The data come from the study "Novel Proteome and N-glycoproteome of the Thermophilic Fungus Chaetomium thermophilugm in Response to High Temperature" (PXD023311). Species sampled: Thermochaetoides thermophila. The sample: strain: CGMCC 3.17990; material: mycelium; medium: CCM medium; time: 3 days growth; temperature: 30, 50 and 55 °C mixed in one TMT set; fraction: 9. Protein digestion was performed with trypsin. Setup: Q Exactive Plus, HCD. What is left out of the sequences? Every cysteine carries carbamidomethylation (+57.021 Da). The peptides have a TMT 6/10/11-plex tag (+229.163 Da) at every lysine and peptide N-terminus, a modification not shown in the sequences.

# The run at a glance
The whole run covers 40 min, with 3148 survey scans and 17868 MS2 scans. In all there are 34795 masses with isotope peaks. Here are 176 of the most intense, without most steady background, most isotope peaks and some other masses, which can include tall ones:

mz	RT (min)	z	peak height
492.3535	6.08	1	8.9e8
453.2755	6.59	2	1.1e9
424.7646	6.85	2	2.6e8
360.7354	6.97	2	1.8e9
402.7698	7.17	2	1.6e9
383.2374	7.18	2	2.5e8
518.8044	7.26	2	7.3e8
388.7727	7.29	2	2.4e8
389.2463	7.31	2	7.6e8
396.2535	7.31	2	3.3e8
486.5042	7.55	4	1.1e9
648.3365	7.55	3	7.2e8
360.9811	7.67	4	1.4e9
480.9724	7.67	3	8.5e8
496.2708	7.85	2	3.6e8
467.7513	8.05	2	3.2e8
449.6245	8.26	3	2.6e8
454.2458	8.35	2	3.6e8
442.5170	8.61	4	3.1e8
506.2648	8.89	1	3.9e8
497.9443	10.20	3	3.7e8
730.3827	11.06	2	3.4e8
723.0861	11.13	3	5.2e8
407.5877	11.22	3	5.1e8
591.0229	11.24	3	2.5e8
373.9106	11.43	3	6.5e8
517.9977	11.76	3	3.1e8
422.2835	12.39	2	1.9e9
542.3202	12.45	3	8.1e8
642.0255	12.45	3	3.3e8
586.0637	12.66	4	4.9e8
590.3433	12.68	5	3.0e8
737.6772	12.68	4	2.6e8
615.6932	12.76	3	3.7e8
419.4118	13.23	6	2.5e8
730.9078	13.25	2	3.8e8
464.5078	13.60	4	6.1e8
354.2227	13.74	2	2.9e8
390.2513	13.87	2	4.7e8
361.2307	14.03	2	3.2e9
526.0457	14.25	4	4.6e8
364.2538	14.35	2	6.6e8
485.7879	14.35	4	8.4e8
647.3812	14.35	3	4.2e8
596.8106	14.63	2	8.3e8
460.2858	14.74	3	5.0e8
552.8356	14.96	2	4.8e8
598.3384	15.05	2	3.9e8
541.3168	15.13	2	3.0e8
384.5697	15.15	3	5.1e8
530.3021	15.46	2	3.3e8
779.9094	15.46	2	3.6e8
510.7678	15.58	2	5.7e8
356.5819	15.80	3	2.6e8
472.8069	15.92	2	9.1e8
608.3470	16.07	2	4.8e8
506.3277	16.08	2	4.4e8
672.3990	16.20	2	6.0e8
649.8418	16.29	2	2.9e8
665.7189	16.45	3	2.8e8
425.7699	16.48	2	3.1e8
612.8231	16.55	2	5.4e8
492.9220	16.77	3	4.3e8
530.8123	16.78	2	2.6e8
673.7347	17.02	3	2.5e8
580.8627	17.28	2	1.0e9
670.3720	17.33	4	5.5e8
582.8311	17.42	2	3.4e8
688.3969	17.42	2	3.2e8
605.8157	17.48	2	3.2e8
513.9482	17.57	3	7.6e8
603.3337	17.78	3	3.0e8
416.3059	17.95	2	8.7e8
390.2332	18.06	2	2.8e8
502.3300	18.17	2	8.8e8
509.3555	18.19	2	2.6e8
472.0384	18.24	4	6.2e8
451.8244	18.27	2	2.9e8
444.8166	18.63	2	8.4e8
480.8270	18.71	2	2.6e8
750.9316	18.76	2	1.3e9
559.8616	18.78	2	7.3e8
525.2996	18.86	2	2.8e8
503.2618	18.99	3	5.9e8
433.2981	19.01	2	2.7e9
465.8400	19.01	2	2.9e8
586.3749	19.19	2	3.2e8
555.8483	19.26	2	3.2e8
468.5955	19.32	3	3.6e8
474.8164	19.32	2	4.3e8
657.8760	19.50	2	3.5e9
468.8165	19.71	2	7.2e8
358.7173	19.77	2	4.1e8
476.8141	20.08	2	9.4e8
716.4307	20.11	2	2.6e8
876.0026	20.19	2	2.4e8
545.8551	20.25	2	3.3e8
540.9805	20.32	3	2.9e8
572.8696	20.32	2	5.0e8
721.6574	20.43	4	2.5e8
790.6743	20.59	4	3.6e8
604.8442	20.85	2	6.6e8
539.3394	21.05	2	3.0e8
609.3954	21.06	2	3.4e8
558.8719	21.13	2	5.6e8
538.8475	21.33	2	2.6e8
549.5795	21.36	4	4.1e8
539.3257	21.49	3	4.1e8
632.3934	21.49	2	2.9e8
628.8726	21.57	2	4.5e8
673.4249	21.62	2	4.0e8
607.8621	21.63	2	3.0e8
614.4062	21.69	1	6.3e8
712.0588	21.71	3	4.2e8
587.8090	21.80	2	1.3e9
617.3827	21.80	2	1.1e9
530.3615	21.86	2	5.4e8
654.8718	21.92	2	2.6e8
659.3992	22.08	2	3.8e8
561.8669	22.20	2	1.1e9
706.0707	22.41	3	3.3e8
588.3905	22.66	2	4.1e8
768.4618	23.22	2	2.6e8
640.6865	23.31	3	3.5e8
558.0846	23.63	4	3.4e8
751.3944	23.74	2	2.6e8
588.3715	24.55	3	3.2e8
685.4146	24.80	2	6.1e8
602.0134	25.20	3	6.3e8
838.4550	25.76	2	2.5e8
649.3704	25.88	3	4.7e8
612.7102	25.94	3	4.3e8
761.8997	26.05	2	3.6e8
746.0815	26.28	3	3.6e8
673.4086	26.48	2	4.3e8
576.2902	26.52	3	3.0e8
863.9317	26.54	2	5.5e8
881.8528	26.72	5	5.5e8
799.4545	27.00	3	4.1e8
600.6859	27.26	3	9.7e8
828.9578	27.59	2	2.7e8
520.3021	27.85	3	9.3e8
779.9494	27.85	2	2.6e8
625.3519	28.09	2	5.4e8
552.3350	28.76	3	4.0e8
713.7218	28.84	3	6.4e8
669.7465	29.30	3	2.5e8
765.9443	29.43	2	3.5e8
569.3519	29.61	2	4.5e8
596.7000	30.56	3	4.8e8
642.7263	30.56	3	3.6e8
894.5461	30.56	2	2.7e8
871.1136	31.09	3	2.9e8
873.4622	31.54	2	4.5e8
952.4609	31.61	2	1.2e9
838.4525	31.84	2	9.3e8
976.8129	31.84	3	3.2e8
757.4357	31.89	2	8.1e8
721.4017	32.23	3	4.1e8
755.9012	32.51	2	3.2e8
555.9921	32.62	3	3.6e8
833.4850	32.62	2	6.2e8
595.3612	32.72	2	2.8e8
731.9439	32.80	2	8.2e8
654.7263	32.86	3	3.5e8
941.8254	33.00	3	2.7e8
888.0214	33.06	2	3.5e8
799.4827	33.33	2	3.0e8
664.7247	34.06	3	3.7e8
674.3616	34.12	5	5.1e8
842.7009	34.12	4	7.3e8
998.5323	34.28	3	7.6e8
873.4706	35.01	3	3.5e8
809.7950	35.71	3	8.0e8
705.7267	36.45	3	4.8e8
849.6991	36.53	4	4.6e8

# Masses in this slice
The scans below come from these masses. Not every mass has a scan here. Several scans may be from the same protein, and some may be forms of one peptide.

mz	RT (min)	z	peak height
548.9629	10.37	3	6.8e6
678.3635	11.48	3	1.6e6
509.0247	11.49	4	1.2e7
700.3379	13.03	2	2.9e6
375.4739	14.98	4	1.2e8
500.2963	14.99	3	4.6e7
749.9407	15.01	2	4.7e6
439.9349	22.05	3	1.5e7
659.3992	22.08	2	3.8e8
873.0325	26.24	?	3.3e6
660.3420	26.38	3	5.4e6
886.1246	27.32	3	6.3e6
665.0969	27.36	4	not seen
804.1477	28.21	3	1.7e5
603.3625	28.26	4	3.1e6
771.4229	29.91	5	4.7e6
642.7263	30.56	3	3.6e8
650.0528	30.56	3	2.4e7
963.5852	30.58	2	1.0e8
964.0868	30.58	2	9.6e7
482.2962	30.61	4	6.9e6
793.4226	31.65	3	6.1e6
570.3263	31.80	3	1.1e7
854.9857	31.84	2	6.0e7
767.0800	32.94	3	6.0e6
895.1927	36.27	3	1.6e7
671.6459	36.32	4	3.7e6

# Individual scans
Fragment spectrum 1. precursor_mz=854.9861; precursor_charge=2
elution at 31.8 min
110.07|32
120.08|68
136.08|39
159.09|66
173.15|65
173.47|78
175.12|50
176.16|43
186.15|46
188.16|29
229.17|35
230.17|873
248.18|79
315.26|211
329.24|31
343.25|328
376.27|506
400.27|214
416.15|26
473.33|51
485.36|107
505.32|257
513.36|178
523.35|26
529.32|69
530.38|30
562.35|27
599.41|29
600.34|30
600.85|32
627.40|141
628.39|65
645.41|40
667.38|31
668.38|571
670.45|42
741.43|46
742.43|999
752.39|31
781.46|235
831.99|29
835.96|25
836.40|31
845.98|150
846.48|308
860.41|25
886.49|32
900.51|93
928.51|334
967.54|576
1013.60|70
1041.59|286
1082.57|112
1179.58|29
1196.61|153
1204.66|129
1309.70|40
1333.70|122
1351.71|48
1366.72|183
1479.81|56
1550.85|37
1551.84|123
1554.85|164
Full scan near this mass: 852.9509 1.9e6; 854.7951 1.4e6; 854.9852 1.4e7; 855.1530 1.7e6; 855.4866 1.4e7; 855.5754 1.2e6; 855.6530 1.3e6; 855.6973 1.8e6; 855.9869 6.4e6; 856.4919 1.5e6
Likeliest peptide: LGLNDWIYEK, 99%
Source protein: Protein PBDC1 homolog (CTHT_0018130, G0S2Q9, Chaetomium thermophilum)
Ion assignments: {"imm(Y)": 136.08, "imm(W)": 159.09, "intact tag": 230.17, "a1": 315.26, "b1": 343.25, "y1": 376.27, "b2": 400.27, "int(NDW)": 416.15, "a3": 485.36, "y2": 505.32, "b3": 513.36, "a4": 599.41, "b4": 627.40, "y3": 668.38, "b5": 742.43, "y4": 781.46, "precursor-H2O^2": 845.98, "precursor-NH3^2": 846.48, "a6": 900.51, "b6": 928.51, "y5": 967.54, "a7": 1013.60, "b7": 1041.59, "y6": 1082.57, "y7-NH3": 1179.58, "y7": 1196.61, "b8": 1204.66, "y8": 1309.70, "b9": 1333.70, "y9": 1366.72}

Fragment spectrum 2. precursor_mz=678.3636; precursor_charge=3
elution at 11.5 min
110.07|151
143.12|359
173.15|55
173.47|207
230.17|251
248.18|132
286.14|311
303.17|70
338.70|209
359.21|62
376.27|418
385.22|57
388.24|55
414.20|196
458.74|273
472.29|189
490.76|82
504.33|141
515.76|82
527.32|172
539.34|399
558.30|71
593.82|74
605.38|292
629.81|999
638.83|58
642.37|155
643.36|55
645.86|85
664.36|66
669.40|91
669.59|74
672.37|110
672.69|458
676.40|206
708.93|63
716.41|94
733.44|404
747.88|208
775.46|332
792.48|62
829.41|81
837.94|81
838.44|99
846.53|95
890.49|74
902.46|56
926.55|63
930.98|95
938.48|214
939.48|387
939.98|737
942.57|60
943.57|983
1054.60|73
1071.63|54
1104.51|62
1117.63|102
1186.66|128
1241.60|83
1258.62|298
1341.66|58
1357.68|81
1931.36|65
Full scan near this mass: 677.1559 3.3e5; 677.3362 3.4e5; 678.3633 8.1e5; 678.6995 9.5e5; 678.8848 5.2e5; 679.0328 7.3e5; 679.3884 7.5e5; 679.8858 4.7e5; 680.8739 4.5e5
Likeliest peptide: ETQRGDNIDVHYK, 99%
Source protein: peptidylprolyl isomerase (CTHT_0068320, G0SH14, Chaetomium thermophilum)
Ion assignments: {"imm(H)": 110.07, "intact tag": 230.17, "y3^2": 338.70, "b1": 359.21, "y1": 376.27, "y4^2": 388.24, "b6^2": 458.74, "b7^2": 515.76, "y2": 539.34, "b9^2": 629.81, "precursor-H2O^3": 672.37, "precursor-NH3^3": 672.69, "y3": 676.40, "b11^2": 747.88, "y4": 775.46, "b12^2": 829.41, "y12^2": 837.94, "y12^2 M+1": 838.44, "y5": 890.49, "y7": 1117.63, "b9-NH3": 1241.60, "b9": 1258.62, "b10": 1357.68}

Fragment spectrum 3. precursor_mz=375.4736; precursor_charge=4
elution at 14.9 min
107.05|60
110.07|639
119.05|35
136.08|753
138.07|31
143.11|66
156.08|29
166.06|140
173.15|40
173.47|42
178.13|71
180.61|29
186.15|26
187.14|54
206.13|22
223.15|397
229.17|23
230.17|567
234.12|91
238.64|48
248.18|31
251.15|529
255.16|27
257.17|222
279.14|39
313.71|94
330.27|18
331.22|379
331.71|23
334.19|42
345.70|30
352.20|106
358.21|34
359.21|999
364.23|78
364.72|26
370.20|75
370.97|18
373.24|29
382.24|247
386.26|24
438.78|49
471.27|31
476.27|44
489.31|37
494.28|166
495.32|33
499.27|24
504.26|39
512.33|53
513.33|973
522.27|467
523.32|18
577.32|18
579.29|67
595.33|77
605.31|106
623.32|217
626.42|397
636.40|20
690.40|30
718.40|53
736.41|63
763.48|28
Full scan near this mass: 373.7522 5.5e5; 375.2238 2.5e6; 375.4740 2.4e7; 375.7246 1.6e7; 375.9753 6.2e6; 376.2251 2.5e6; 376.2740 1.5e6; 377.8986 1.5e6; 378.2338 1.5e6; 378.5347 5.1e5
Likeliest peptide: EYTIHLHK, 99%
Source protein: Putative 60S ribosomal protein (CTHT_0059140, G0SD68, Chaetomium thermophilum)
Ion assignments: {"imm(H)": 110.07, "imm(Y)": 136.08, "int(IH-CO)": 223.15, "intact tag": 230.17, "int(IH)": 251.15, "y4^3": 255.16, "y2^2": 257.17, "y3^2": 313.71, "a1": 331.22, "int(TIH-H2O)": 334.19, "int(TIH)": 352.20, "b1": 359.21, "int(IHL)": 364.23, "precursor-H2O^4": 370.97, "y4^2": 382.24, "y5^2": 438.78, "y6^2": 489.31, "a2": 494.28, "y2-H2O": 495.32, "b2-H2O": 504.26, "y2": 513.33, "b2": 522.27, "a3": 595.33, "b3-H2O": 605.31, "b3": 623.32, "y3": 626.42, "b4-H2O": 718.40, "b4": 736.41, "y4": 763.48}

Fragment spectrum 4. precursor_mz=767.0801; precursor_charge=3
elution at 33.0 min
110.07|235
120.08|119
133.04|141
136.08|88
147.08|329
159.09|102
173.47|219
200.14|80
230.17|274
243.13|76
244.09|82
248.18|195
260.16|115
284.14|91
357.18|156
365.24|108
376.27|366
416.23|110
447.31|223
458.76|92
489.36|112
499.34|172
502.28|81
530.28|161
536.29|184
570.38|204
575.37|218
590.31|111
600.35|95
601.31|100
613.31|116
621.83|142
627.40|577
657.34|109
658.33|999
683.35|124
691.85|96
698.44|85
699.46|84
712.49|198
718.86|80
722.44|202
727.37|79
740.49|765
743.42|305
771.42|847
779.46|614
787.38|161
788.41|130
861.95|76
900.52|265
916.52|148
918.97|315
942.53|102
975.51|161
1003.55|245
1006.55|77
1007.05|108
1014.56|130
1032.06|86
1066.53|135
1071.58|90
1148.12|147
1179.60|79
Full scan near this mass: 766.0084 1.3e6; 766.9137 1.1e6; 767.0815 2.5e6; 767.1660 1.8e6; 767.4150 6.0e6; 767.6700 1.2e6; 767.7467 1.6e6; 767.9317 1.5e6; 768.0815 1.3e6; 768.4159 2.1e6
Likeliest peptide: IGVAGICNGGGGASALVIENLQ, 90%
Source protein: acetyl-CoA C-acetyltransferase (CTHT_0054890, G0SBV1, Chaetomium thermophilum)
Ion assignments: {"imm(C(cam))": 133.04, "y1": 147.08, "intact tag": 230.17, "y2-NH3": 243.13, "y2": 260.16, "y3-NH3": 357.18, "b3": 499.34, "b4": 570.38, "b5": 627.40, "a6": 712.49, "b6": 740.49, "b7": 900.52, "b8": 1014.56, "b9": 1071.58}

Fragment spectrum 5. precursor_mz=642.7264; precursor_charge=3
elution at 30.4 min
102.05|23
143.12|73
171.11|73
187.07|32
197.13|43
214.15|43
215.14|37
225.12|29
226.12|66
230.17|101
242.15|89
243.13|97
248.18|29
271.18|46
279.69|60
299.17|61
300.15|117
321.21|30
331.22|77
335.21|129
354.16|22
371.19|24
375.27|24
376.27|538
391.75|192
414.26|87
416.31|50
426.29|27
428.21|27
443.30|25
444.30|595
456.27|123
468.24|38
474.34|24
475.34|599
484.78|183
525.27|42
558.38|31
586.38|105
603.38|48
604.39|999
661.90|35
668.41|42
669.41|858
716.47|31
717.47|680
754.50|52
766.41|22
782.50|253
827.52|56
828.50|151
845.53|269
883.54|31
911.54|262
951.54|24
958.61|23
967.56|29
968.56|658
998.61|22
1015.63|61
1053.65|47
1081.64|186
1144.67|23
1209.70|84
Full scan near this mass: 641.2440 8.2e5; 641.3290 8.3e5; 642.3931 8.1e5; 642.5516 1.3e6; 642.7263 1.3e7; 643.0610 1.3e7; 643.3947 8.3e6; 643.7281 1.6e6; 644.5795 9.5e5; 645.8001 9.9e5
Likeliest peptide: TIPQLEGLQIEVK, 99%
Source protein: peptidylprolyl isomerase (CTHT_0068320, G0SH14, Chaetomium thermophilum)
Ion assignments: {"imm(E)": 102.05, "int(GL-CO)": 143.12, "int(GL)": 171.11, "int(EG)": 187.07, "int(QL-CO)": 214.15, "int(LE-CO)": 215.14, "int(LE-H2O)": 225.12, "int(PQ)": 226.12, "intact tag": 230.17, "int(QL)": 242.15, "int(LE)": 243.13, "int(GLQ)": 299.17, "int(LEG)": 300.15, "b1": 331.22, "int(QLE)": 371.19, "y1": 376.27, "y5-H2O^2": 414.26, "a2": 416.31, "b2-H2O": 426.29, "int(QLEG)": 428.21, "b2": 444.30, "int(PQLE)": 468.24, "y2": 475.34, "int(PQLEG)": 525.27, "y3-H2O": 586.38, "y3": 604.39, "b4": 669.41, "y4": 717.47, "a5": 754.50, "b5": 782.50, "y5-H2O": 827.52, "y5-NH3": 828.50, "y5": 845.53, "a6": 883.54, "b6": 911.54, "b7-NH3": 951.54, "y6": 958.61, "b7": 968.56, "y7-NH3": 998.61, "y7": 1015.63, "a8": 1053.65, "b8": 1081.64, "y8": 1144.67, "b9": 1209.70}

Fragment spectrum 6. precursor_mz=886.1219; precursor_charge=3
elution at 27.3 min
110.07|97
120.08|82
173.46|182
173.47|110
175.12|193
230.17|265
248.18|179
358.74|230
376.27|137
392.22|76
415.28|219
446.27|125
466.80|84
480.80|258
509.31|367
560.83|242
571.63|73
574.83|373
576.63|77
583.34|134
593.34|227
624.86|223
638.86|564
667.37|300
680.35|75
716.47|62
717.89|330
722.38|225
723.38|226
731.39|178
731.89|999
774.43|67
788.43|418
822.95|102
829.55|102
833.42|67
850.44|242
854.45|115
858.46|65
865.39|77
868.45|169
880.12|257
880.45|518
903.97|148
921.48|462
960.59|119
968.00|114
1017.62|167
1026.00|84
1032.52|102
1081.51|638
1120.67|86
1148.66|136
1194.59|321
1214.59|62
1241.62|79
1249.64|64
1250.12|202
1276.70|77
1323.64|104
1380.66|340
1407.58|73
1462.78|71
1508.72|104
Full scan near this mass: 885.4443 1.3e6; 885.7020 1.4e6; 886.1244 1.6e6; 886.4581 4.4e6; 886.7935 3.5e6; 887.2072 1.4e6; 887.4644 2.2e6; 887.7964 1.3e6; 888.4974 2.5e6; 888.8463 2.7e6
Likeliest peptide: KELMGMQGELCAQEFGLTR, 99%
Source protein: acetyl-CoA C-acetyltransferase (CTHT_0054890, G0SBV1, Chaetomium thermophilum)
Ion assignments: {"imm(F)": 120.08, "y1": 175.12, "intact tag": 230.17, "b2^2": 358.74, "b3^2": 415.28, "y4": 446.27, "b4^2": 480.80, "b5^2": 509.31, "b6^2": 574.83, "y5": 593.34, "b7^2": 638.86, "b8^2": 667.37, "b2": 716.47, "y6": 722.38, "b9-NH3^2": 723.38, "b9^2": 731.89, "b10^2": 788.43, "b3": 829.55, "y7-NH3": 833.42, "y7": 850.44, "b11^2": 868.45, "precursor-H2O^3": 880.12, "precursor-NH3^3": 880.45, "b12^2": 903.97, "y8": 921.48, "b4": 960.59, "b13^2": 968.00, "b5": 1017.62, "b14^2": 1032.52, "y9": 1081.51, "a6": 1120.67, "b6": 1148.66, "y10": 1194.59, "b18^2": 1241.62, "b7": 1276.70, "y11": 1323.64, "y12": 1380.66, "b9": 1462.78, "y13": 1508.72}

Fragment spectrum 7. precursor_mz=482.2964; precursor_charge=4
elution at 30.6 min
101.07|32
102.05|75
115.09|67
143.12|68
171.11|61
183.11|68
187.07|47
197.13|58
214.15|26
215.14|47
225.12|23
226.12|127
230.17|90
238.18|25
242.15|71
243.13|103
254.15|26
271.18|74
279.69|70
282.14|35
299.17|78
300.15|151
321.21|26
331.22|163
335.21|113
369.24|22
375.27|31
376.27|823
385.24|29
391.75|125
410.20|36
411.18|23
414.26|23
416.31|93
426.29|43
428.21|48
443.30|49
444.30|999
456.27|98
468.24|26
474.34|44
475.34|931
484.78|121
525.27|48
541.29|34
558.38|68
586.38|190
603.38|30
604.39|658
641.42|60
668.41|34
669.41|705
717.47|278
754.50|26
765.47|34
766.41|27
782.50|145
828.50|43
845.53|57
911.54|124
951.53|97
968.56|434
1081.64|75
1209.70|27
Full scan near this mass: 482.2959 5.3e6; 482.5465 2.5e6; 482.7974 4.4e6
Same neutral mass as scan 5, in a different charge state and at about the same time. Recurring here: that scan's b7, b8, b9, y1, y2, y3, y4 and y5.
Likeliest peptide: TIPQLEGLQIEVK, 99%
Source protein: peptidylprolyl isomerase (CTHT_0068320, G0SH14, Chaetomium thermophilum)
Ion assignments: {"imm(Q)": 101.07, "imm(E)": 102.05, "int(GL-CO)": 143.12, "int(GL)": 171.11, "int(EG)": 187.07, "int(QL-CO)": 214.15, "int(LE-CO)": 215.14, "int(LE-H2O)": 225.12, "int(PQ)": 226.12, "intact tag": 230.17, "y2^2": 238.18, "int(QL)": 242.15, "int(LE)": 243.13, "int(LEG-H2O)": 282.14, "int(GLQ)": 299.17, "int(LEG)": 300.15, "b1": 331.22, "y1": 376.27, "y5-H2O^2": 414.26, "a2": 416.31, "b2-H2O": 426.29, "int(QLEG)": 428.21, "b2": 444.30, "int(PQLE)": 468.24, "y2": 475.34, "int(PQLEG)": 525.27, "y3-H2O": 586.38, "y3": 604.39, "a4": 641.42, "b4": 669.41, "y4": 717.47, "a5": 754.50, "b5-NH3": 765.47, "b5": 782.50, "y5-NH3": 828.50, "y5": 845.53, "b6": 911.54, "b7-NH3": 951.53, "b7": 968.56, "b8": 1081.64, "b9": 1209.70}

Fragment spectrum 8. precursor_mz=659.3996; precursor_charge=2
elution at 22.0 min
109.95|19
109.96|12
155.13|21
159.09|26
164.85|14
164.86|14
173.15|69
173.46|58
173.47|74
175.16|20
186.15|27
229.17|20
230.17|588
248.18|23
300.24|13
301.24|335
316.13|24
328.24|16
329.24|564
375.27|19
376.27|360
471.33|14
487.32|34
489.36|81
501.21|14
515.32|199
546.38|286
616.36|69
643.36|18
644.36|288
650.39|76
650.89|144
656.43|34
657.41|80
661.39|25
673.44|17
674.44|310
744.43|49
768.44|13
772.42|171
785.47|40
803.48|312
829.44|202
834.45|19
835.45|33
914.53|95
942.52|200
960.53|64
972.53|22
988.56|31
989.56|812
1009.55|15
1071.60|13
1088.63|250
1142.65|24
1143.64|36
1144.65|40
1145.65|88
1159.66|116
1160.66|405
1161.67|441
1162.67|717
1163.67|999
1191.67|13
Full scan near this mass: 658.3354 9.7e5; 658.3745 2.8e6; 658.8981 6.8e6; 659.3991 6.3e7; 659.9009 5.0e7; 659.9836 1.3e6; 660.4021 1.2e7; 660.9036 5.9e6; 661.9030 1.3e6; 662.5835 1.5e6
Likeliest peptide: VWEQGIK, 99%
Source protein: Putative 60S ribosomal protein (CTHT_0059140, G0SD68, Chaetomium thermophilum)
Ion assignments: {"imm(W)": 159.09, "intact tag": 230.17, "a1": 301.24, "int(WE)": 316.13, "b1": 329.24, "y1": 376.27, "a2": 487.32, "y2": 489.36, "int(WEQG)": 501.21, "b2": 515.32, "y3": 546.38, "a3": 616.36, "b3": 644.36, "precursor-H2O^2": 650.39, "precursor-NH3^2": 650.89, "y4-H2O": 656.43, "y4-NH3": 657.41, "y4": 674.44, "a4": 744.43, "b4": 772.42, "y5-H2O": 785.47, "y5": 803.48, "b5": 829.44, "a6": 914.53, "b6": 942.52, "y6-NH3": 972.53, "y6": 989.56}

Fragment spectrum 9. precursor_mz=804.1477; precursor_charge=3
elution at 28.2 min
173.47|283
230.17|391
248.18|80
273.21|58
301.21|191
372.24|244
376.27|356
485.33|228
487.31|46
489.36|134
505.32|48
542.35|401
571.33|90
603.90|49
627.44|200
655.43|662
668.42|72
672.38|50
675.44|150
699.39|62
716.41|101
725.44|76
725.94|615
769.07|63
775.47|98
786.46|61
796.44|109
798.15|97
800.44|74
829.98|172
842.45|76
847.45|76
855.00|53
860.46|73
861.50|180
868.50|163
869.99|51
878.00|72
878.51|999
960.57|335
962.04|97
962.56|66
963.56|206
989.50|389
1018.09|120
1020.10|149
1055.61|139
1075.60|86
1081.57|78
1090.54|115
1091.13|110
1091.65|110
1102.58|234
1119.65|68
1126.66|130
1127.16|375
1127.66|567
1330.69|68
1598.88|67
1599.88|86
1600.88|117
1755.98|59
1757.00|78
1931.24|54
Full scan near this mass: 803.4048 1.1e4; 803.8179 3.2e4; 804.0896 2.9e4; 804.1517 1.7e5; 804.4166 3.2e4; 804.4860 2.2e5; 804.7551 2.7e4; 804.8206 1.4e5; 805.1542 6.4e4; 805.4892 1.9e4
Likeliest peptide: AALGLPPKEDVGEWIK, 99%
Source protein: Large ribosomal subunit protein bL28m (CTHT_0000620, G0RYU6, Chaetomium thermophilum)
Ion assignments: {"intact tag": 230.17, "a1": 273.21, "b1": 301.21, "b2": 372.24, "y1": 376.27, "b3": 485.33, "int(KE)": 487.31, "y2": 489.36, "b4": 542.35, "b8^2": 603.90, "a5": 627.44, "b5": 655.43, "b9^2": 668.42, "y3": 675.44, "int(PKED)": 699.39, "b10^2": 725.94, "b11^2": 775.47, "int(PPKED)": 796.44, "precursor-H2O^3": 798.15, "y10^2": 829.98, "y5": 861.50, "b13^2": 868.50, "y11-NH3^2": 869.99, "y11^2": 878.51, "y6": 960.57, "y13^2": 963.56, "b15^2": 1018.09, "y14^2": 1020.10, "y15^2": 1055.61, "y7": 1075.60}

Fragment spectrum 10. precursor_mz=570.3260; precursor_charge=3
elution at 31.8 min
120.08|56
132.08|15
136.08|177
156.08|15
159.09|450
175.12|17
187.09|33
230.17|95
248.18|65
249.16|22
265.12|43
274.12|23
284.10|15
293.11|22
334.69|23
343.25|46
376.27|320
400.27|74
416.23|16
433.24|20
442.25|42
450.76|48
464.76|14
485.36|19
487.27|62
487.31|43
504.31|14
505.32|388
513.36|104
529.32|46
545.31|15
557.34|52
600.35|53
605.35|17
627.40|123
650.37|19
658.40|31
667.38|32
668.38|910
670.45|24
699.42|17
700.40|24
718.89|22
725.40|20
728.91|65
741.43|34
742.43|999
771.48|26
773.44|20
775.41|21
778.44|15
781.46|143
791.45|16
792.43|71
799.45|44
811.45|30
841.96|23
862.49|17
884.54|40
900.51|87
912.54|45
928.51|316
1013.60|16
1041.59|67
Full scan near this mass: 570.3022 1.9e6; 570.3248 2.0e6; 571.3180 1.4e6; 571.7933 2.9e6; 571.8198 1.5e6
The same neutral mass as scan 1, in a different charge state and at about the same time. Shared peaks include scan 1's b4, b5, b6, b7, y1, y2, y3 and y4.
Likeliest peptide: LGLNDWIYEK, 99%
Source protein: Protein PBDC1 homolog (CTHT_0018130, G0S2Q9, Chaetomium thermophilum)
Ion assignments: {"imm(Y)": 136.08, "imm(W)": 159.09, "intact tag": 230.17, "int(YE-CO)": 265.12, "int(YE)": 293.11, "y3^2": 334.69, "b1": 343.25, "y1": 376.27, "b2": 400.27, "a3": 485.36, "y2-H2O": 487.31, "y2": 505.32, "b3": 513.36, "b4": 627.40, "y3-H2O": 650.37, "y3": 668.38, "b5-NH3": 725.40, "b5": 742.43, "y4": 781.46, "a6": 900.51, "b6": 928.51, "a7": 1013.60, "b7": 1041.59}

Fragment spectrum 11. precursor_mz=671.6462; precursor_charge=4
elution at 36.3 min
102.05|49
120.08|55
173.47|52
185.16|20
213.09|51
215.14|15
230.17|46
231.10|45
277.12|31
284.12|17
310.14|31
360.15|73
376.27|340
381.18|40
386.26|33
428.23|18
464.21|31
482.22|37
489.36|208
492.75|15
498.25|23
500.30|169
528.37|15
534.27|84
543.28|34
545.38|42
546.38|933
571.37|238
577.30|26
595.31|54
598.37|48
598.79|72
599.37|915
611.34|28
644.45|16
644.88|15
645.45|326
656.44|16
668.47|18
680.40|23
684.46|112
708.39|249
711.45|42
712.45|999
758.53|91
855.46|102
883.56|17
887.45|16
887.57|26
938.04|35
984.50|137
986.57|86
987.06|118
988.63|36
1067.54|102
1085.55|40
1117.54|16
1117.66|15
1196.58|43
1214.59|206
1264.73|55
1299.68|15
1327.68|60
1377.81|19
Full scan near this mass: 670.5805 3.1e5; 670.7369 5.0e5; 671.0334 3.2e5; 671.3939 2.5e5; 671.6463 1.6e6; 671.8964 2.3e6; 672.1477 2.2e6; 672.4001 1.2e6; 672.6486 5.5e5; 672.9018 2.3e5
Likeliest peptide: GVGGVIPPN[+0.9840]ATLIFETELVGIK, 90%
Source protein: peptidylprolyl isomerase (CTHT_0068320, G0SH14, Chaetomium thermophilum)
Ion assignments: {"imm(E)": 102.05, "imm(F)": 120.08, "int(PN[+0.9840])": 213.09, "int(TL)": 215.14, "intact tag": 230.17, "int(ET)": 231.10, "int(FE)": 277.12, "int(PN[+0.9840]A)": 284.12, "int(PPN[+0.9840])": 310.14, "y1": 376.27, "int(PPN[+0.9840]A)": 381.18, "b2": 386.26, "int(PPN[+0.9840]AT)": 482.22, "y2": 489.36, "int(PN[+0.9840]ATL)": 498.25, "b4": 500.30, "y3-H2O": 528.37, "y3": 546.38, "a5": 571.37, "int(PPN[+0.9840]ATL)": 595.31, "b5": 599.37, "int(PN[+0.9840]ATLI)": 611.34, "y4": 645.45, "a6": 684.46, "b6": 712.45, "y5": 758.53, "y6": 887.57, "y15^2": 938.04, "y16^2": 986.57, "y16^2 M+1": 987.06, "y7": 988.63, "y8": 1117.66, "y9": 1264.73, "y10": 1377.81}

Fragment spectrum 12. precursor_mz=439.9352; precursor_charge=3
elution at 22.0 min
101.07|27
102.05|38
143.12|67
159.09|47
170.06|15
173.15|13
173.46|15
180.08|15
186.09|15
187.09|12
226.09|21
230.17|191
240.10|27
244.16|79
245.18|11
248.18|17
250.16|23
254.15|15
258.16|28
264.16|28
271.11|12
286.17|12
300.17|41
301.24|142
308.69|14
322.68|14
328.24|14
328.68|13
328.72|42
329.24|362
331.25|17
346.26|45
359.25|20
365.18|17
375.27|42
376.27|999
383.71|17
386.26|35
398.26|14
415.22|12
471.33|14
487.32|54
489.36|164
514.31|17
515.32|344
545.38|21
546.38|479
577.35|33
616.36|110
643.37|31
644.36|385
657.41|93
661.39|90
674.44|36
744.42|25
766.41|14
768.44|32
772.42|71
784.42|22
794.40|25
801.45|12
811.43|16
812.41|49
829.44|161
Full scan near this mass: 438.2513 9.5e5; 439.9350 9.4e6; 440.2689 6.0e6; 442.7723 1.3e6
The same neutral mass as scan 8, at another charge and at about the same time. The peaks in common include scan 8's b2, b3, b4, b5, y1, y2, y3 and y4.
Likeliest peptide: VWEQGIK, 99%
Source protein: Putative 60S ribosomal protein (CTHT_0059140, G0SD68, Chaetomium thermophilum)
Ion assignments: {"imm(Q)": 101.07, "imm(E)": 102.05, "imm(W)": 159.09, "int(QG)": 186.09, "intact tag": 230.17, "y2^2": 245.18, "a1": 301.24, "b1": 329.24, "y1-NH3": 359.25, "y1": 376.27, "a2": 487.32, "y2": 489.36, "b2": 515.32, "y3": 546.38, "a3": 616.36, "b3": 644.36, "y4-NH3": 657.41, "y4": 674.44, "a4": 744.42, "b4": 772.42, "a5": 801.45, "b5-H2O": 811.43, "b5-NH3": 812.41, "b5": 829.44}

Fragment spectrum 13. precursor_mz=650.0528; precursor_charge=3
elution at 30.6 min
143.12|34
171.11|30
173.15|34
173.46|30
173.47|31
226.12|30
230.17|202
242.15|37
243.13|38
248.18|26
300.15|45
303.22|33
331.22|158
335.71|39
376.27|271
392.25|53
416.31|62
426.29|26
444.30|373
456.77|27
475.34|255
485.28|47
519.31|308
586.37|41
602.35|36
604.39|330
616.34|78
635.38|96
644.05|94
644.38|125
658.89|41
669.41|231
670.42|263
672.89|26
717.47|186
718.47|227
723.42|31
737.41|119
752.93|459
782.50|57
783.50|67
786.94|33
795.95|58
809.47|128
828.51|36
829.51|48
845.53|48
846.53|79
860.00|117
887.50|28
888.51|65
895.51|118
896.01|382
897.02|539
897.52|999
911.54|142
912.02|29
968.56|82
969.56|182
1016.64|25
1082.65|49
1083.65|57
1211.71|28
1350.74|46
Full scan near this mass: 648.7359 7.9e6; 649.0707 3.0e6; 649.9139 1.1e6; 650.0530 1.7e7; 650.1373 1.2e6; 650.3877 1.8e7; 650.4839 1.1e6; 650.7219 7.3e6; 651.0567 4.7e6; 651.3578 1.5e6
Likeliest peptide: unassigned

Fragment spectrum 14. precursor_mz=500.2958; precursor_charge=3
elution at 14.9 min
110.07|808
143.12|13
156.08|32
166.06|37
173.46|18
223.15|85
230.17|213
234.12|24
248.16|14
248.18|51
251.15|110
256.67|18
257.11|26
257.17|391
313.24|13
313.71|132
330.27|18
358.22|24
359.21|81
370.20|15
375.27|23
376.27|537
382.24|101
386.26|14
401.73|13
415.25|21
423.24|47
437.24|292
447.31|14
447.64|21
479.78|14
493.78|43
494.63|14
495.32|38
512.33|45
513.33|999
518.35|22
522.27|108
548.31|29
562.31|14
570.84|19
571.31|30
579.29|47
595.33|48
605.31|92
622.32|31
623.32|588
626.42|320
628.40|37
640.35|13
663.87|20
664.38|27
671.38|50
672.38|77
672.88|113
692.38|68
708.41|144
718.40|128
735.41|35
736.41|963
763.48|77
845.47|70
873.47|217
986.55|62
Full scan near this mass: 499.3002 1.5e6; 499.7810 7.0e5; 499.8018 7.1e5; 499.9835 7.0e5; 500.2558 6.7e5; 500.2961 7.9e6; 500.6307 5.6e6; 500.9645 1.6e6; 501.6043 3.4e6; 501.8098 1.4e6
Same neutral mass as scan 3, in a different charge state and at about the same time. The peaks in common include that scan's b3, b4, y2, y2^2, y3, y3^2, y4 and y4^2.
Likeliest peptide: EYTIHLHK, 99%
Source protein: Putative 60S ribosomal protein (CTHT_0059140, G0SD68, Chaetomium thermophilum)
Ion assignments: {"imm(H)": 110.07, "int(IH-CO)": 223.15, "intact tag": 230.17, "int(IH)": 251.15, "y2^2": 257.17, "y3^2": 313.71, "b1": 359.21, "y1": 376.27, "y4^2": 382.24, "b5^2": 437.24, "b6^2": 493.78, "y2-H2O": 495.32, "y2": 513.33, "b2": 522.27, "b7^2": 562.31, "y7^2": 570.84, "a3": 595.33, "b3-H2O": 605.31, "b3": 623.32, "y3": 626.42, "a4": 708.41, "b4-H2O": 718.40, "b4": 736.41, "y4": 763.48, "a5": 845.47, "b5": 873.47, "b6": 986.55}

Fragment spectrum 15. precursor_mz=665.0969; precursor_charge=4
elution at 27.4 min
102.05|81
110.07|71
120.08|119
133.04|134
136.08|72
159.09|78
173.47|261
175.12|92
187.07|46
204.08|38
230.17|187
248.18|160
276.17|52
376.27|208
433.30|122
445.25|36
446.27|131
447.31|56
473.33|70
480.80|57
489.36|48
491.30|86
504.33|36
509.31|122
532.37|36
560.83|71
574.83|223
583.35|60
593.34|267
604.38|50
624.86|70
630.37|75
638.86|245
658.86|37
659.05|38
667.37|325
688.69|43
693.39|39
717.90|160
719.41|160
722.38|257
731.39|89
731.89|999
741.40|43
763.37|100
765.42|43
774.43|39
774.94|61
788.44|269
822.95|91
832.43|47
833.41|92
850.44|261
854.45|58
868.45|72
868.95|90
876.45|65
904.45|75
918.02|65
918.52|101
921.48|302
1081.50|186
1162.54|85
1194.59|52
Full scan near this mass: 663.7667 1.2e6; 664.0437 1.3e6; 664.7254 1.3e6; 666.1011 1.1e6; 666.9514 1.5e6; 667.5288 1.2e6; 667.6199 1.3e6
Likeliest peptide: KELMGMQGELCAQEFGLTR selected as M+1, 99%
Source protein: acetyl-CoA C-acetyltransferase (CTHT_0054890, G0SBV1, Chaetomium thermophilum)
Ion assignments: {"imm(E)": 102.05, "imm(F)": 120.08, "imm(C(cam))": 133.04, "y1": 175.12, "int(GE)": 187.07, "intact tag": 230.17, "y2": 276.17, "y4": 446.27, "b4^2": 480.80, "b5^2": 509.31, "b6^2": 574.83, "y5": 593.34, "b7^2": 638.86, "b8-NH3^2": 658.86, "b8^2": 667.37, "y6": 722.38, "b9^2": 731.89, "b10^2": 788.44, "y7-H2O": 832.43, "y7-NH3": 833.41, "y7": 850.44, "b11^2": 868.45, "b11^2 M+1": 868.95, "y8-NH3": 904.45, "y8": 921.48, "y9": 1081.50, "y10": 1194.59}

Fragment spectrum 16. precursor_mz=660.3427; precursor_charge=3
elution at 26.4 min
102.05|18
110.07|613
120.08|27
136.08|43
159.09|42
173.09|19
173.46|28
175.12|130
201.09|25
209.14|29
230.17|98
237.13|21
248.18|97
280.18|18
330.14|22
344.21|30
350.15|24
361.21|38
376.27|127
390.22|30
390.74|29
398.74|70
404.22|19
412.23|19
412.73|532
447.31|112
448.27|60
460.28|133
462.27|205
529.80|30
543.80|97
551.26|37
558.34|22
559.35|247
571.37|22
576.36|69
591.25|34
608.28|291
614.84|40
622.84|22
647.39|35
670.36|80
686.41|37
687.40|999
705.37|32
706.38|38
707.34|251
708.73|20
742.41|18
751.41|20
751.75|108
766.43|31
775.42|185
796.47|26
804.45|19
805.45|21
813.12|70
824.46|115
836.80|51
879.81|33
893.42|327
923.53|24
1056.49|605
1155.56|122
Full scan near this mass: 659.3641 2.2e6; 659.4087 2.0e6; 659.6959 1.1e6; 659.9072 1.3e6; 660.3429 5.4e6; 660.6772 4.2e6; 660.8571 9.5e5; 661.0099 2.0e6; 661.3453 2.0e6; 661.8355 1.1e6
Likeliest peptide: MVVQHVYWVGGFGDR, 99%
Source protein: CREG-like beta-barrel domain-containing protein (CTHT_0012700, G0S185, Chaetomium thermophilum)
Ion assignments: {"imm(H)": 110.07, "imm(F)": 120.08, "imm(Y)": 136.08, "imm(W)": 159.09, "y1": 175.12, "int(HV-CO)": 209.14, "intact tag": 230.17, "int(HV)": 237.13, "y3-NH3": 330.14, "int(YW)": 350.15, "b1": 361.21, "b5-NH3^2": 404.22, "b5^2": 412.73, "b2": 460.28, "b6^2": 462.27, "b7^2": 543.80, "y5": 551.26, "b3": 559.35, "y6-NH3": 591.25, "y6": 608.28, "b4": 687.40, "b10-NH3^2": 706.38, "y7": 707.34, "a5": 796.47, "b5": 824.46, "y8": 893.42, "b6": 923.53, "y9": 1056.49, "y10": 1155.56}

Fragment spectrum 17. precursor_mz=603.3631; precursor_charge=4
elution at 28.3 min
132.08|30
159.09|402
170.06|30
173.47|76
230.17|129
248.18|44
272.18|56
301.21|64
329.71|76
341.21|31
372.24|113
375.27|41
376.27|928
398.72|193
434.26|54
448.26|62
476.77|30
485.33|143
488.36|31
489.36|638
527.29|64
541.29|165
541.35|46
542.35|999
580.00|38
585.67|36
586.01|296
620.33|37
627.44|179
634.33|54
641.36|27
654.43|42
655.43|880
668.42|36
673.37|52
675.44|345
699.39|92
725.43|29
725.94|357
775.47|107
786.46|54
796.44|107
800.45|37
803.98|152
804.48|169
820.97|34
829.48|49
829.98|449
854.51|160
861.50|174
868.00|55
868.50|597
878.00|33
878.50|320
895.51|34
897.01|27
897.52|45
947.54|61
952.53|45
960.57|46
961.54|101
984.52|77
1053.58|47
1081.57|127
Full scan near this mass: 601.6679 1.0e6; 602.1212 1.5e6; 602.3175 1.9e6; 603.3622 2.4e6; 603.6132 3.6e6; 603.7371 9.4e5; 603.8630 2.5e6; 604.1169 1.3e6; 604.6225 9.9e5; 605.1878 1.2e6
The same neutral mass as scan 9, at another charge and at about the same time. The peaks in common include scan 9's b13^2, y1, y2, y3, y5, y6, y10^2 and y11^2.
Likeliest peptide: AALGLPPKEDVGEWIK, 99%
Source protein: Large ribosomal subunit protein bL28m (CTHT_0000620, G0RYU6, Chaetomium thermophilum)
Ion assignments: {"imm(W)": 159.09, "intact tag": 230.17, "b1": 301.21, "y3-NH3^2": 329.71, "b2": 372.24, "y1": 376.27, "b3": 485.33, "y2": 489.36, "b4": 542.35, "y11^3": 586.01, "a5": 627.44, "b5": 655.43, "b9^2": 668.42, "y3": 675.44, "int(PKED)": 699.39, "b10^2": 725.94, "b11^2": 775.47, "int(PPKED)": 796.44, "b12^2": 803.98, "y4": 804.48, "y10-H2O^2": 820.97, "y10^2": 829.98, "y5": 861.50, "b13^2": 868.50, "y11^2": 878.50, "int(PPKEDV)": 895.51, "b14-H2O^2": 952.53, "y6": 960.57, "b14^2": 961.54}

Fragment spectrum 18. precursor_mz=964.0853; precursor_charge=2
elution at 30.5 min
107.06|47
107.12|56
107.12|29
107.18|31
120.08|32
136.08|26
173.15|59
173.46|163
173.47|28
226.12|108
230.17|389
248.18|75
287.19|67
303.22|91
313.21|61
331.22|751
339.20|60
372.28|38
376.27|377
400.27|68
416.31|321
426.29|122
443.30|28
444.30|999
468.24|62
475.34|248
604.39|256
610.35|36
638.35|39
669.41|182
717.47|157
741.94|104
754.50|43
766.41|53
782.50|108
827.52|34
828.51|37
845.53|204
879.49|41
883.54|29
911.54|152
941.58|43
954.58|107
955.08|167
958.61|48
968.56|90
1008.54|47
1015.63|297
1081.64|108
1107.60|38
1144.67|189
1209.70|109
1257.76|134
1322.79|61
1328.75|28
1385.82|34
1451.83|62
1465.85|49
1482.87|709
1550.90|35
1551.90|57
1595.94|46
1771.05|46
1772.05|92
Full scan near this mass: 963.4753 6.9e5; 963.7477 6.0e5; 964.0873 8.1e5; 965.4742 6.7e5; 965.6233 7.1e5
Likeliest peptide: TIPQLEGLQIEVK selected as M+1, 99%
Source protein: peptidylprolyl isomerase (CTHT_0068320, G0SH14, Chaetomium thermophilum)
Ion assignments: {"int(PQ)": 226.12, "intact tag": 230.17, "a1": 303.22, "b1": 331.22, "int(IPQ)": 339.20, "y1": 376.27, "a2": 416.31, "b2-H2O": 426.29, "b2": 444.30, "int(PQLE)": 468.24, "y2": 475.34, "y3": 604.39, "int(PQLEGL)": 638.35, "b4": 669.41, "y4": 717.47, "y11^2": 741.94, "a5": 754.50, "b5": 782.50, "y5-H2O": 827.52, "y5-NH3": 828.51, "y5": 845.53, "a6": 883.54, "b6": 911.54, "y6-NH3": 941.58, "precursor-H2O^2": 954.58, "precursor-NH3^2": 955.08, "y6": 958.61, "b7": 968.56, "y7": 1015.63, "b8": 1081.64, "y8": 1144.67, "b9": 1209.70, "y9": 1257.76, "b10": 1322.79, "y10": 1385.82, "b11": 1451.83, "y11-NH3": 1465.85, "y11": 1482.87, "b12": 1550.90, "b12 M+1": 1551.90, "y12": 1595.94}

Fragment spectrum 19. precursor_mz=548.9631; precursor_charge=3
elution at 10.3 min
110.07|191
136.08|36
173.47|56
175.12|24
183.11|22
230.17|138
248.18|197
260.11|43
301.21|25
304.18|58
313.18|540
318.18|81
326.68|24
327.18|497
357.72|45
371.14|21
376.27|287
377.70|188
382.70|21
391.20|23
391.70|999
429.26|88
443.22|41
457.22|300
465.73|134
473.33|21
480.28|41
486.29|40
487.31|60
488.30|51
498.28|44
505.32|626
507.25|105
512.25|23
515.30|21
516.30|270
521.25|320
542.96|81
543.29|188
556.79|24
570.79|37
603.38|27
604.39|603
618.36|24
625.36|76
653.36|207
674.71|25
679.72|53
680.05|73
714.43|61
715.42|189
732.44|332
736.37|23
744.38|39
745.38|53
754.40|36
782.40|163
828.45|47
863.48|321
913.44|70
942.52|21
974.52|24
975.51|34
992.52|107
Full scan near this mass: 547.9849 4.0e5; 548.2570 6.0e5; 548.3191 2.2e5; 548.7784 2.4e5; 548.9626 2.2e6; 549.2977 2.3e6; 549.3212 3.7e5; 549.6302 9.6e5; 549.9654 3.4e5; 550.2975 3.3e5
Likeliest peptide: AQSHEMQVEK, 99%
Source protein: asparagine--tRNA ligase (CTHT_0017050, G0S2F5, Chaetomium thermophilum)
Ion assignments: {"imm(H)": 110.07, "intact tag": 230.17, "int(MQ)": 260.11, "b1": 301.21, "b4-H2O^2": 318.18, "b4^2": 327.18, "y4-H2O^2": 357.72, "y1": 376.27, "b5-H2O^2": 382.70, "b5^2": 391.70, "b2": 429.26, "b6^2": 457.22, "y2-H2O": 487.31, "a3": 488.30, "b3-H2O": 498.28, "y2": 505.32, "b7-H2O^2": 512.25, "b3": 516.30, "b7^2": 521.25, "precursor-H2O^3": 542.96, "precursor-NH3^3": 543.29, "b8^2": 570.79, "y3": 604.39, "a4": 625.36, "b4": 653.36, "y4-H2O": 714.43, "y4-NH3": 715.42, "y4": 732.44, "a5": 754.40, "b5": 782.40, "y5": 863.48, "b6": 913.44, "y6-H2O": 974.52, "y6": 992.52}

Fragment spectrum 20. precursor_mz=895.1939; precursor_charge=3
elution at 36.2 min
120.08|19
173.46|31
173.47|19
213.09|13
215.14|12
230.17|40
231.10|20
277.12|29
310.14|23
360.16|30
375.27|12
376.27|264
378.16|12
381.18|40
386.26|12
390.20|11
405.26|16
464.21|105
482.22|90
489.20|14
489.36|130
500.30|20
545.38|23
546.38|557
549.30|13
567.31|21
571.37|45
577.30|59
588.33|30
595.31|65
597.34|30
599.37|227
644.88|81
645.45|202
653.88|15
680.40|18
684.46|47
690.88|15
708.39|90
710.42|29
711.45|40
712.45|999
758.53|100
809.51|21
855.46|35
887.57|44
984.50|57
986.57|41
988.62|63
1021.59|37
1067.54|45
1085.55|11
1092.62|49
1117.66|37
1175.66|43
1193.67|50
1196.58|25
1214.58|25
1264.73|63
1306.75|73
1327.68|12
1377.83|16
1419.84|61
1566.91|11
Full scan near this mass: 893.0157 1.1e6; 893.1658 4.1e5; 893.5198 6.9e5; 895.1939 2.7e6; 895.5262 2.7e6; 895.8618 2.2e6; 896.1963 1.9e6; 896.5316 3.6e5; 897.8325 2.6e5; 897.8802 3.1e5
The same neutral mass as scan 11, in a different charge state and at about the same time. The peaks in common include scan 11's y4, y5, y6, y7, y8, y9, y10 and y16^2.
Likeliest peptide: GVGGVIPPN[+0.9840]ATLIFETELVGIK, 95%
Source protein: peptidylprolyl isomerase (CTHT_0068320, G0SH14, Chaetomium thermophilum)
Ion assignments: {"imm(F)": 120.08, "int(PN[+0.9840])": 213.09, "int(TL)": 215.14, "intact tag": 230.17, "int(ET)": 231.10, "int(FE)": 277.12, "int(PPN[+0.9840])": 310.14, "int(FET-H2O)": 360.16, "y1": 376.27, "int(FET)": 378.16, "int(PPN[+0.9840]A)": 381.18, "b2": 386.26, "int(IFE)": 390.20, "int(PPN[+0.9840]AT)": 482.22, "y2": 489.36, "b4": 500.30, "y3": 546.38, "a5": 571.37, "int(PPN[+0.9840]ATL)": 595.31, "b5": 599.37, "y4": 645.45, "a6": 684.46, "b6": 712.45, "y5": 758.53, "b7": 809.51, "y6": 887.57, "y16^2": 986.57, "y7": 988.62, "b9": 1021.59, "b10": 1092.62, "y8": 1117.66, "b11-H2O": 1175.66, "b11": 1193.67, "y9": 1264.73, "b12": 1306.75, "y10": 1377.83, "b13": 1419.84, "b14": 1566.91}

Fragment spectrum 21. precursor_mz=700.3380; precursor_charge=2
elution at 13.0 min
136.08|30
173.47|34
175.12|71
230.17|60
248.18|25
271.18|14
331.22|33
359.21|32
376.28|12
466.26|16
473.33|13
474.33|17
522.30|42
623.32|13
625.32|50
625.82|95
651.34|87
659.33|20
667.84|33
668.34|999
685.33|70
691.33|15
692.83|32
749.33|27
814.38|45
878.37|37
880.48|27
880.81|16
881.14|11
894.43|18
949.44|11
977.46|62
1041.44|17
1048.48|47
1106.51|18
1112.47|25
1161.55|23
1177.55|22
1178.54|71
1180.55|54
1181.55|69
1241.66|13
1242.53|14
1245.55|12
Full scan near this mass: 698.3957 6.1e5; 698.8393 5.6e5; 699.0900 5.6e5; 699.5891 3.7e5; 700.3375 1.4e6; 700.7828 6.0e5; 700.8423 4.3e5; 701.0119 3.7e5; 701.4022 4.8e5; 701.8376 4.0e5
Likeliest peptide: EM[+15.9949]QDEYAIR, 99%
Source protein: acetyl-CoA C-acetyltransferase (CTHT_0054890, G0SBV1, Chaetomium thermophilum)
Ion assignments: {"imm(Y)": 136.08, "y1": 175.12, "intact tag": 230.17, "y2-NH3": 271.18, "a1": 331.22, "b1": 359.21, "y4": 522.30, "y5": 651.34, "precursor-CH4SO^2": 668.34, "b4-CH4SO": 685.33, "precursor-H2O^2": 691.33, "b4": 749.33, "b5-CH4SO": 814.38, "b5": 878.37, "y7": 894.43, "b6": 1041.44, "b7-CH4SO": 1048.48, "b7": 1112.47, "b8-CH4SO": 1161.55}

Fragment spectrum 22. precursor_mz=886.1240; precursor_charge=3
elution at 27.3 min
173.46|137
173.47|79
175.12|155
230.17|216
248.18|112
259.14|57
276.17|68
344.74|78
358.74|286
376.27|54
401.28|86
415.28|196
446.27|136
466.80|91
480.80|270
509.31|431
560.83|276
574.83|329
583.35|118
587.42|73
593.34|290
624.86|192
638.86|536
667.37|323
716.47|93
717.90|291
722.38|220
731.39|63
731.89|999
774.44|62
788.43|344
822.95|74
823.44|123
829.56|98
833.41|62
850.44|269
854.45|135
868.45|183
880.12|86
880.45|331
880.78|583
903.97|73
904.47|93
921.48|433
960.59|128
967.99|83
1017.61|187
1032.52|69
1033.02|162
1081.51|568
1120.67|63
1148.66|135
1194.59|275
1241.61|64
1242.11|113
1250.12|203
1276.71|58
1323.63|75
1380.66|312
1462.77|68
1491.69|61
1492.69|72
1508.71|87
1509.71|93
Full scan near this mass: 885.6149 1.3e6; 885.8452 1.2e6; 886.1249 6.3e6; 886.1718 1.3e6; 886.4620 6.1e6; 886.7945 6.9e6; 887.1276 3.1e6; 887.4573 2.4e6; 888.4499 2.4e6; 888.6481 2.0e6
The same precursor as scan 6 and at about the same time. The peaks in common include that scan's y6, y7, y8, y9, y10, y11, y12 and y13.
Likeliest peptide: KELMGMQGELCAQEFGLTR, 99%
Source protein: acetyl-CoA C-acetyltransferase (CTHT_0054890, G0SBV1, Chaetomium thermophilum)
Ion assignments: {"y1": 175.12, "intact tag": 230.17, "y2-NH3": 259.14, "y2": 276.17, "b2^2": 358.74, "b3^2": 415.28, "y4": 446.27, "b4^2": 480.80, "b5^2": 509.31, "b6^2": 574.83, "b1": 587.42, "y5": 593.34, "b7^2": 638.86, "b8^2": 667.37, "b2": 716.47, "y6": 722.38, "b9^2": 731.89, "b10^2": 788.43, "b3": 829.56, "y7-NH3": 833.41, "y7": 850.44, "b11^2": 868.45, "precursor-H2O^3": 880.12, "precursor-NH3^3": 880.45, "precursor-NH3^3 M+1": 880.78, "b12^2": 903.97, "b12^2 M+1": 904.47, "y8": 921.48, "b4": 960.59, "b13^2": 967.99, "b5": 1017.61, "b14^2": 1032.52, "b14^2 M+1": 1033.02, "y9": 1081.51, "a6": 1120.67, "b6": 1148.66, "y10": 1194.59, "b7": 1276.71, "y11": 1323.63, "y12": 1380.66, "b9": 1462.77, "y13-NH3": 1491.69, "y13-NH3 M+1": 1492.69, "y13": 1508.71, "y13 M+1": 1509.71}

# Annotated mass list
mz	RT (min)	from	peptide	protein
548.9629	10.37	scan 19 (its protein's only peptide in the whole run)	AQSHEMQVEK	asparagine--tRNA ligase (G0S2F5) (rests on one peptide)
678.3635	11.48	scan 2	ETQRGDNIDVHYK	peptidylprolyl isomerase (G0SH14)
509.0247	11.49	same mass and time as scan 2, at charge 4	ETQRGDNIDVHYK	peptidylprolyl isomerase (G0SH14)
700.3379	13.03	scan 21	EM[+15.9949]QDEYAIR	acetyl-CoA C-acetyltransferase (G0SBV1)
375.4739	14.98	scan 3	EYTIHLHK	Putative 60S ribosomal protein (G0SD68)
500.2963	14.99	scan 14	EYTIHLHK	Putative 60S ribosomal protein (G0SD68)
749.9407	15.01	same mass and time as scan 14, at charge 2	EYTIHLHK	Putative 60S ribosomal protein (G0SD68)
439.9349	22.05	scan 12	VWEQGIK	Putative 60S ribosomal protein (G0SD68)
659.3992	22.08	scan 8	VWEQGIK	Putative 60S ribosomal protein (G0SD68)
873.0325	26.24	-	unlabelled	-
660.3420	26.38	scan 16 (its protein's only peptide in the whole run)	MVVQHVYWVGGFGDR	CREG-like beta-barrel domain-containing protein (G0S185) (rests on one peptide)
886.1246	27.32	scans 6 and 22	KELMGMQGELCAQEFGLTR	acetyl-CoA C-acetyltransferase (G0SBV1)
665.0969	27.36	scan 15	KELMGMQGELCAQEFGLTR selected as M+1	acetyl-CoA C-acetyltransferase (G0SBV1)
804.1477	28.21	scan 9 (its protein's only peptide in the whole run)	AALGLPPKEDVGEWIK	Large ribosomal subunit protein bL28m (G0RYU6) (rests on one peptide)
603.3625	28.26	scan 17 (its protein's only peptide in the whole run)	AALGLPPKEDVGEWIK	Large ribosomal subunit protein bL28m (G0RYU6) (rests on one peptide)
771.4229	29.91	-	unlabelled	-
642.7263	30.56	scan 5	TIPQLEGLQIEVK	peptidylprolyl isomerase (G0SH14)
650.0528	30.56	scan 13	unlabelled	-
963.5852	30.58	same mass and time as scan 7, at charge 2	TIPQLEGLQIEVK	peptidylprolyl isomerase (G0SH14)
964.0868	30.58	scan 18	TIPQLEGLQIEVK selected as M+1	peptidylprolyl isomerase (G0SH14)
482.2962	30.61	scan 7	TIPQLEGLQIEVK	peptidylprolyl isomerase (G0SH14)
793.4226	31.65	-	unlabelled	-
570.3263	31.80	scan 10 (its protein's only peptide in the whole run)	LGLNDWIYEK	Protein PBDC1 homolog (G0S2Q9) (rests on one peptide)
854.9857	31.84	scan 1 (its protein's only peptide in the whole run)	LGLNDWIYEK	Protein PBDC1 homolog (G0S2Q9) (rests on one peptide)
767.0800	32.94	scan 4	IGVAGICNGGGGASALVIENLQ	acetyl-CoA C-acetyltransferase (G0SBV1)
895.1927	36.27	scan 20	GVGGVIPPN[+0.9840]ATLIFETELVGIK	peptidylprolyl isomerase (G0SH14)
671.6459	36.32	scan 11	GVGGVIPPN[+0.9840]ATLIFETELVGIK	peptidylprolyl isomerase (G0SH14)

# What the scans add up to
- Scans 2, 5, 7, 11, 18 and 20: 3 peptides of peptidylprolyl isomerase (CTHT_0068320, G0SH14, Chaetomium thermophilum). These scans cover residues 2-14, 22-34 and 93-114 of its 120 residues.
- Scans 3, 8, 12 and 14: 2 peptides of Putative 60S ribosomal protein (CTHT_0059140, G0SD68, Chaetomium thermophilum). These scans cover residues 19-26 and 67-73 of its 120 residues.
- Scans 4, 6, 15, 21 and 22: 3 peptides of acetyl-CoA C-acetyltransferase (CTHT_0054890, G0SBV1, Chaetomium thermophilum). These scans cover residues 159-186 and 377-398 of its 398 residues.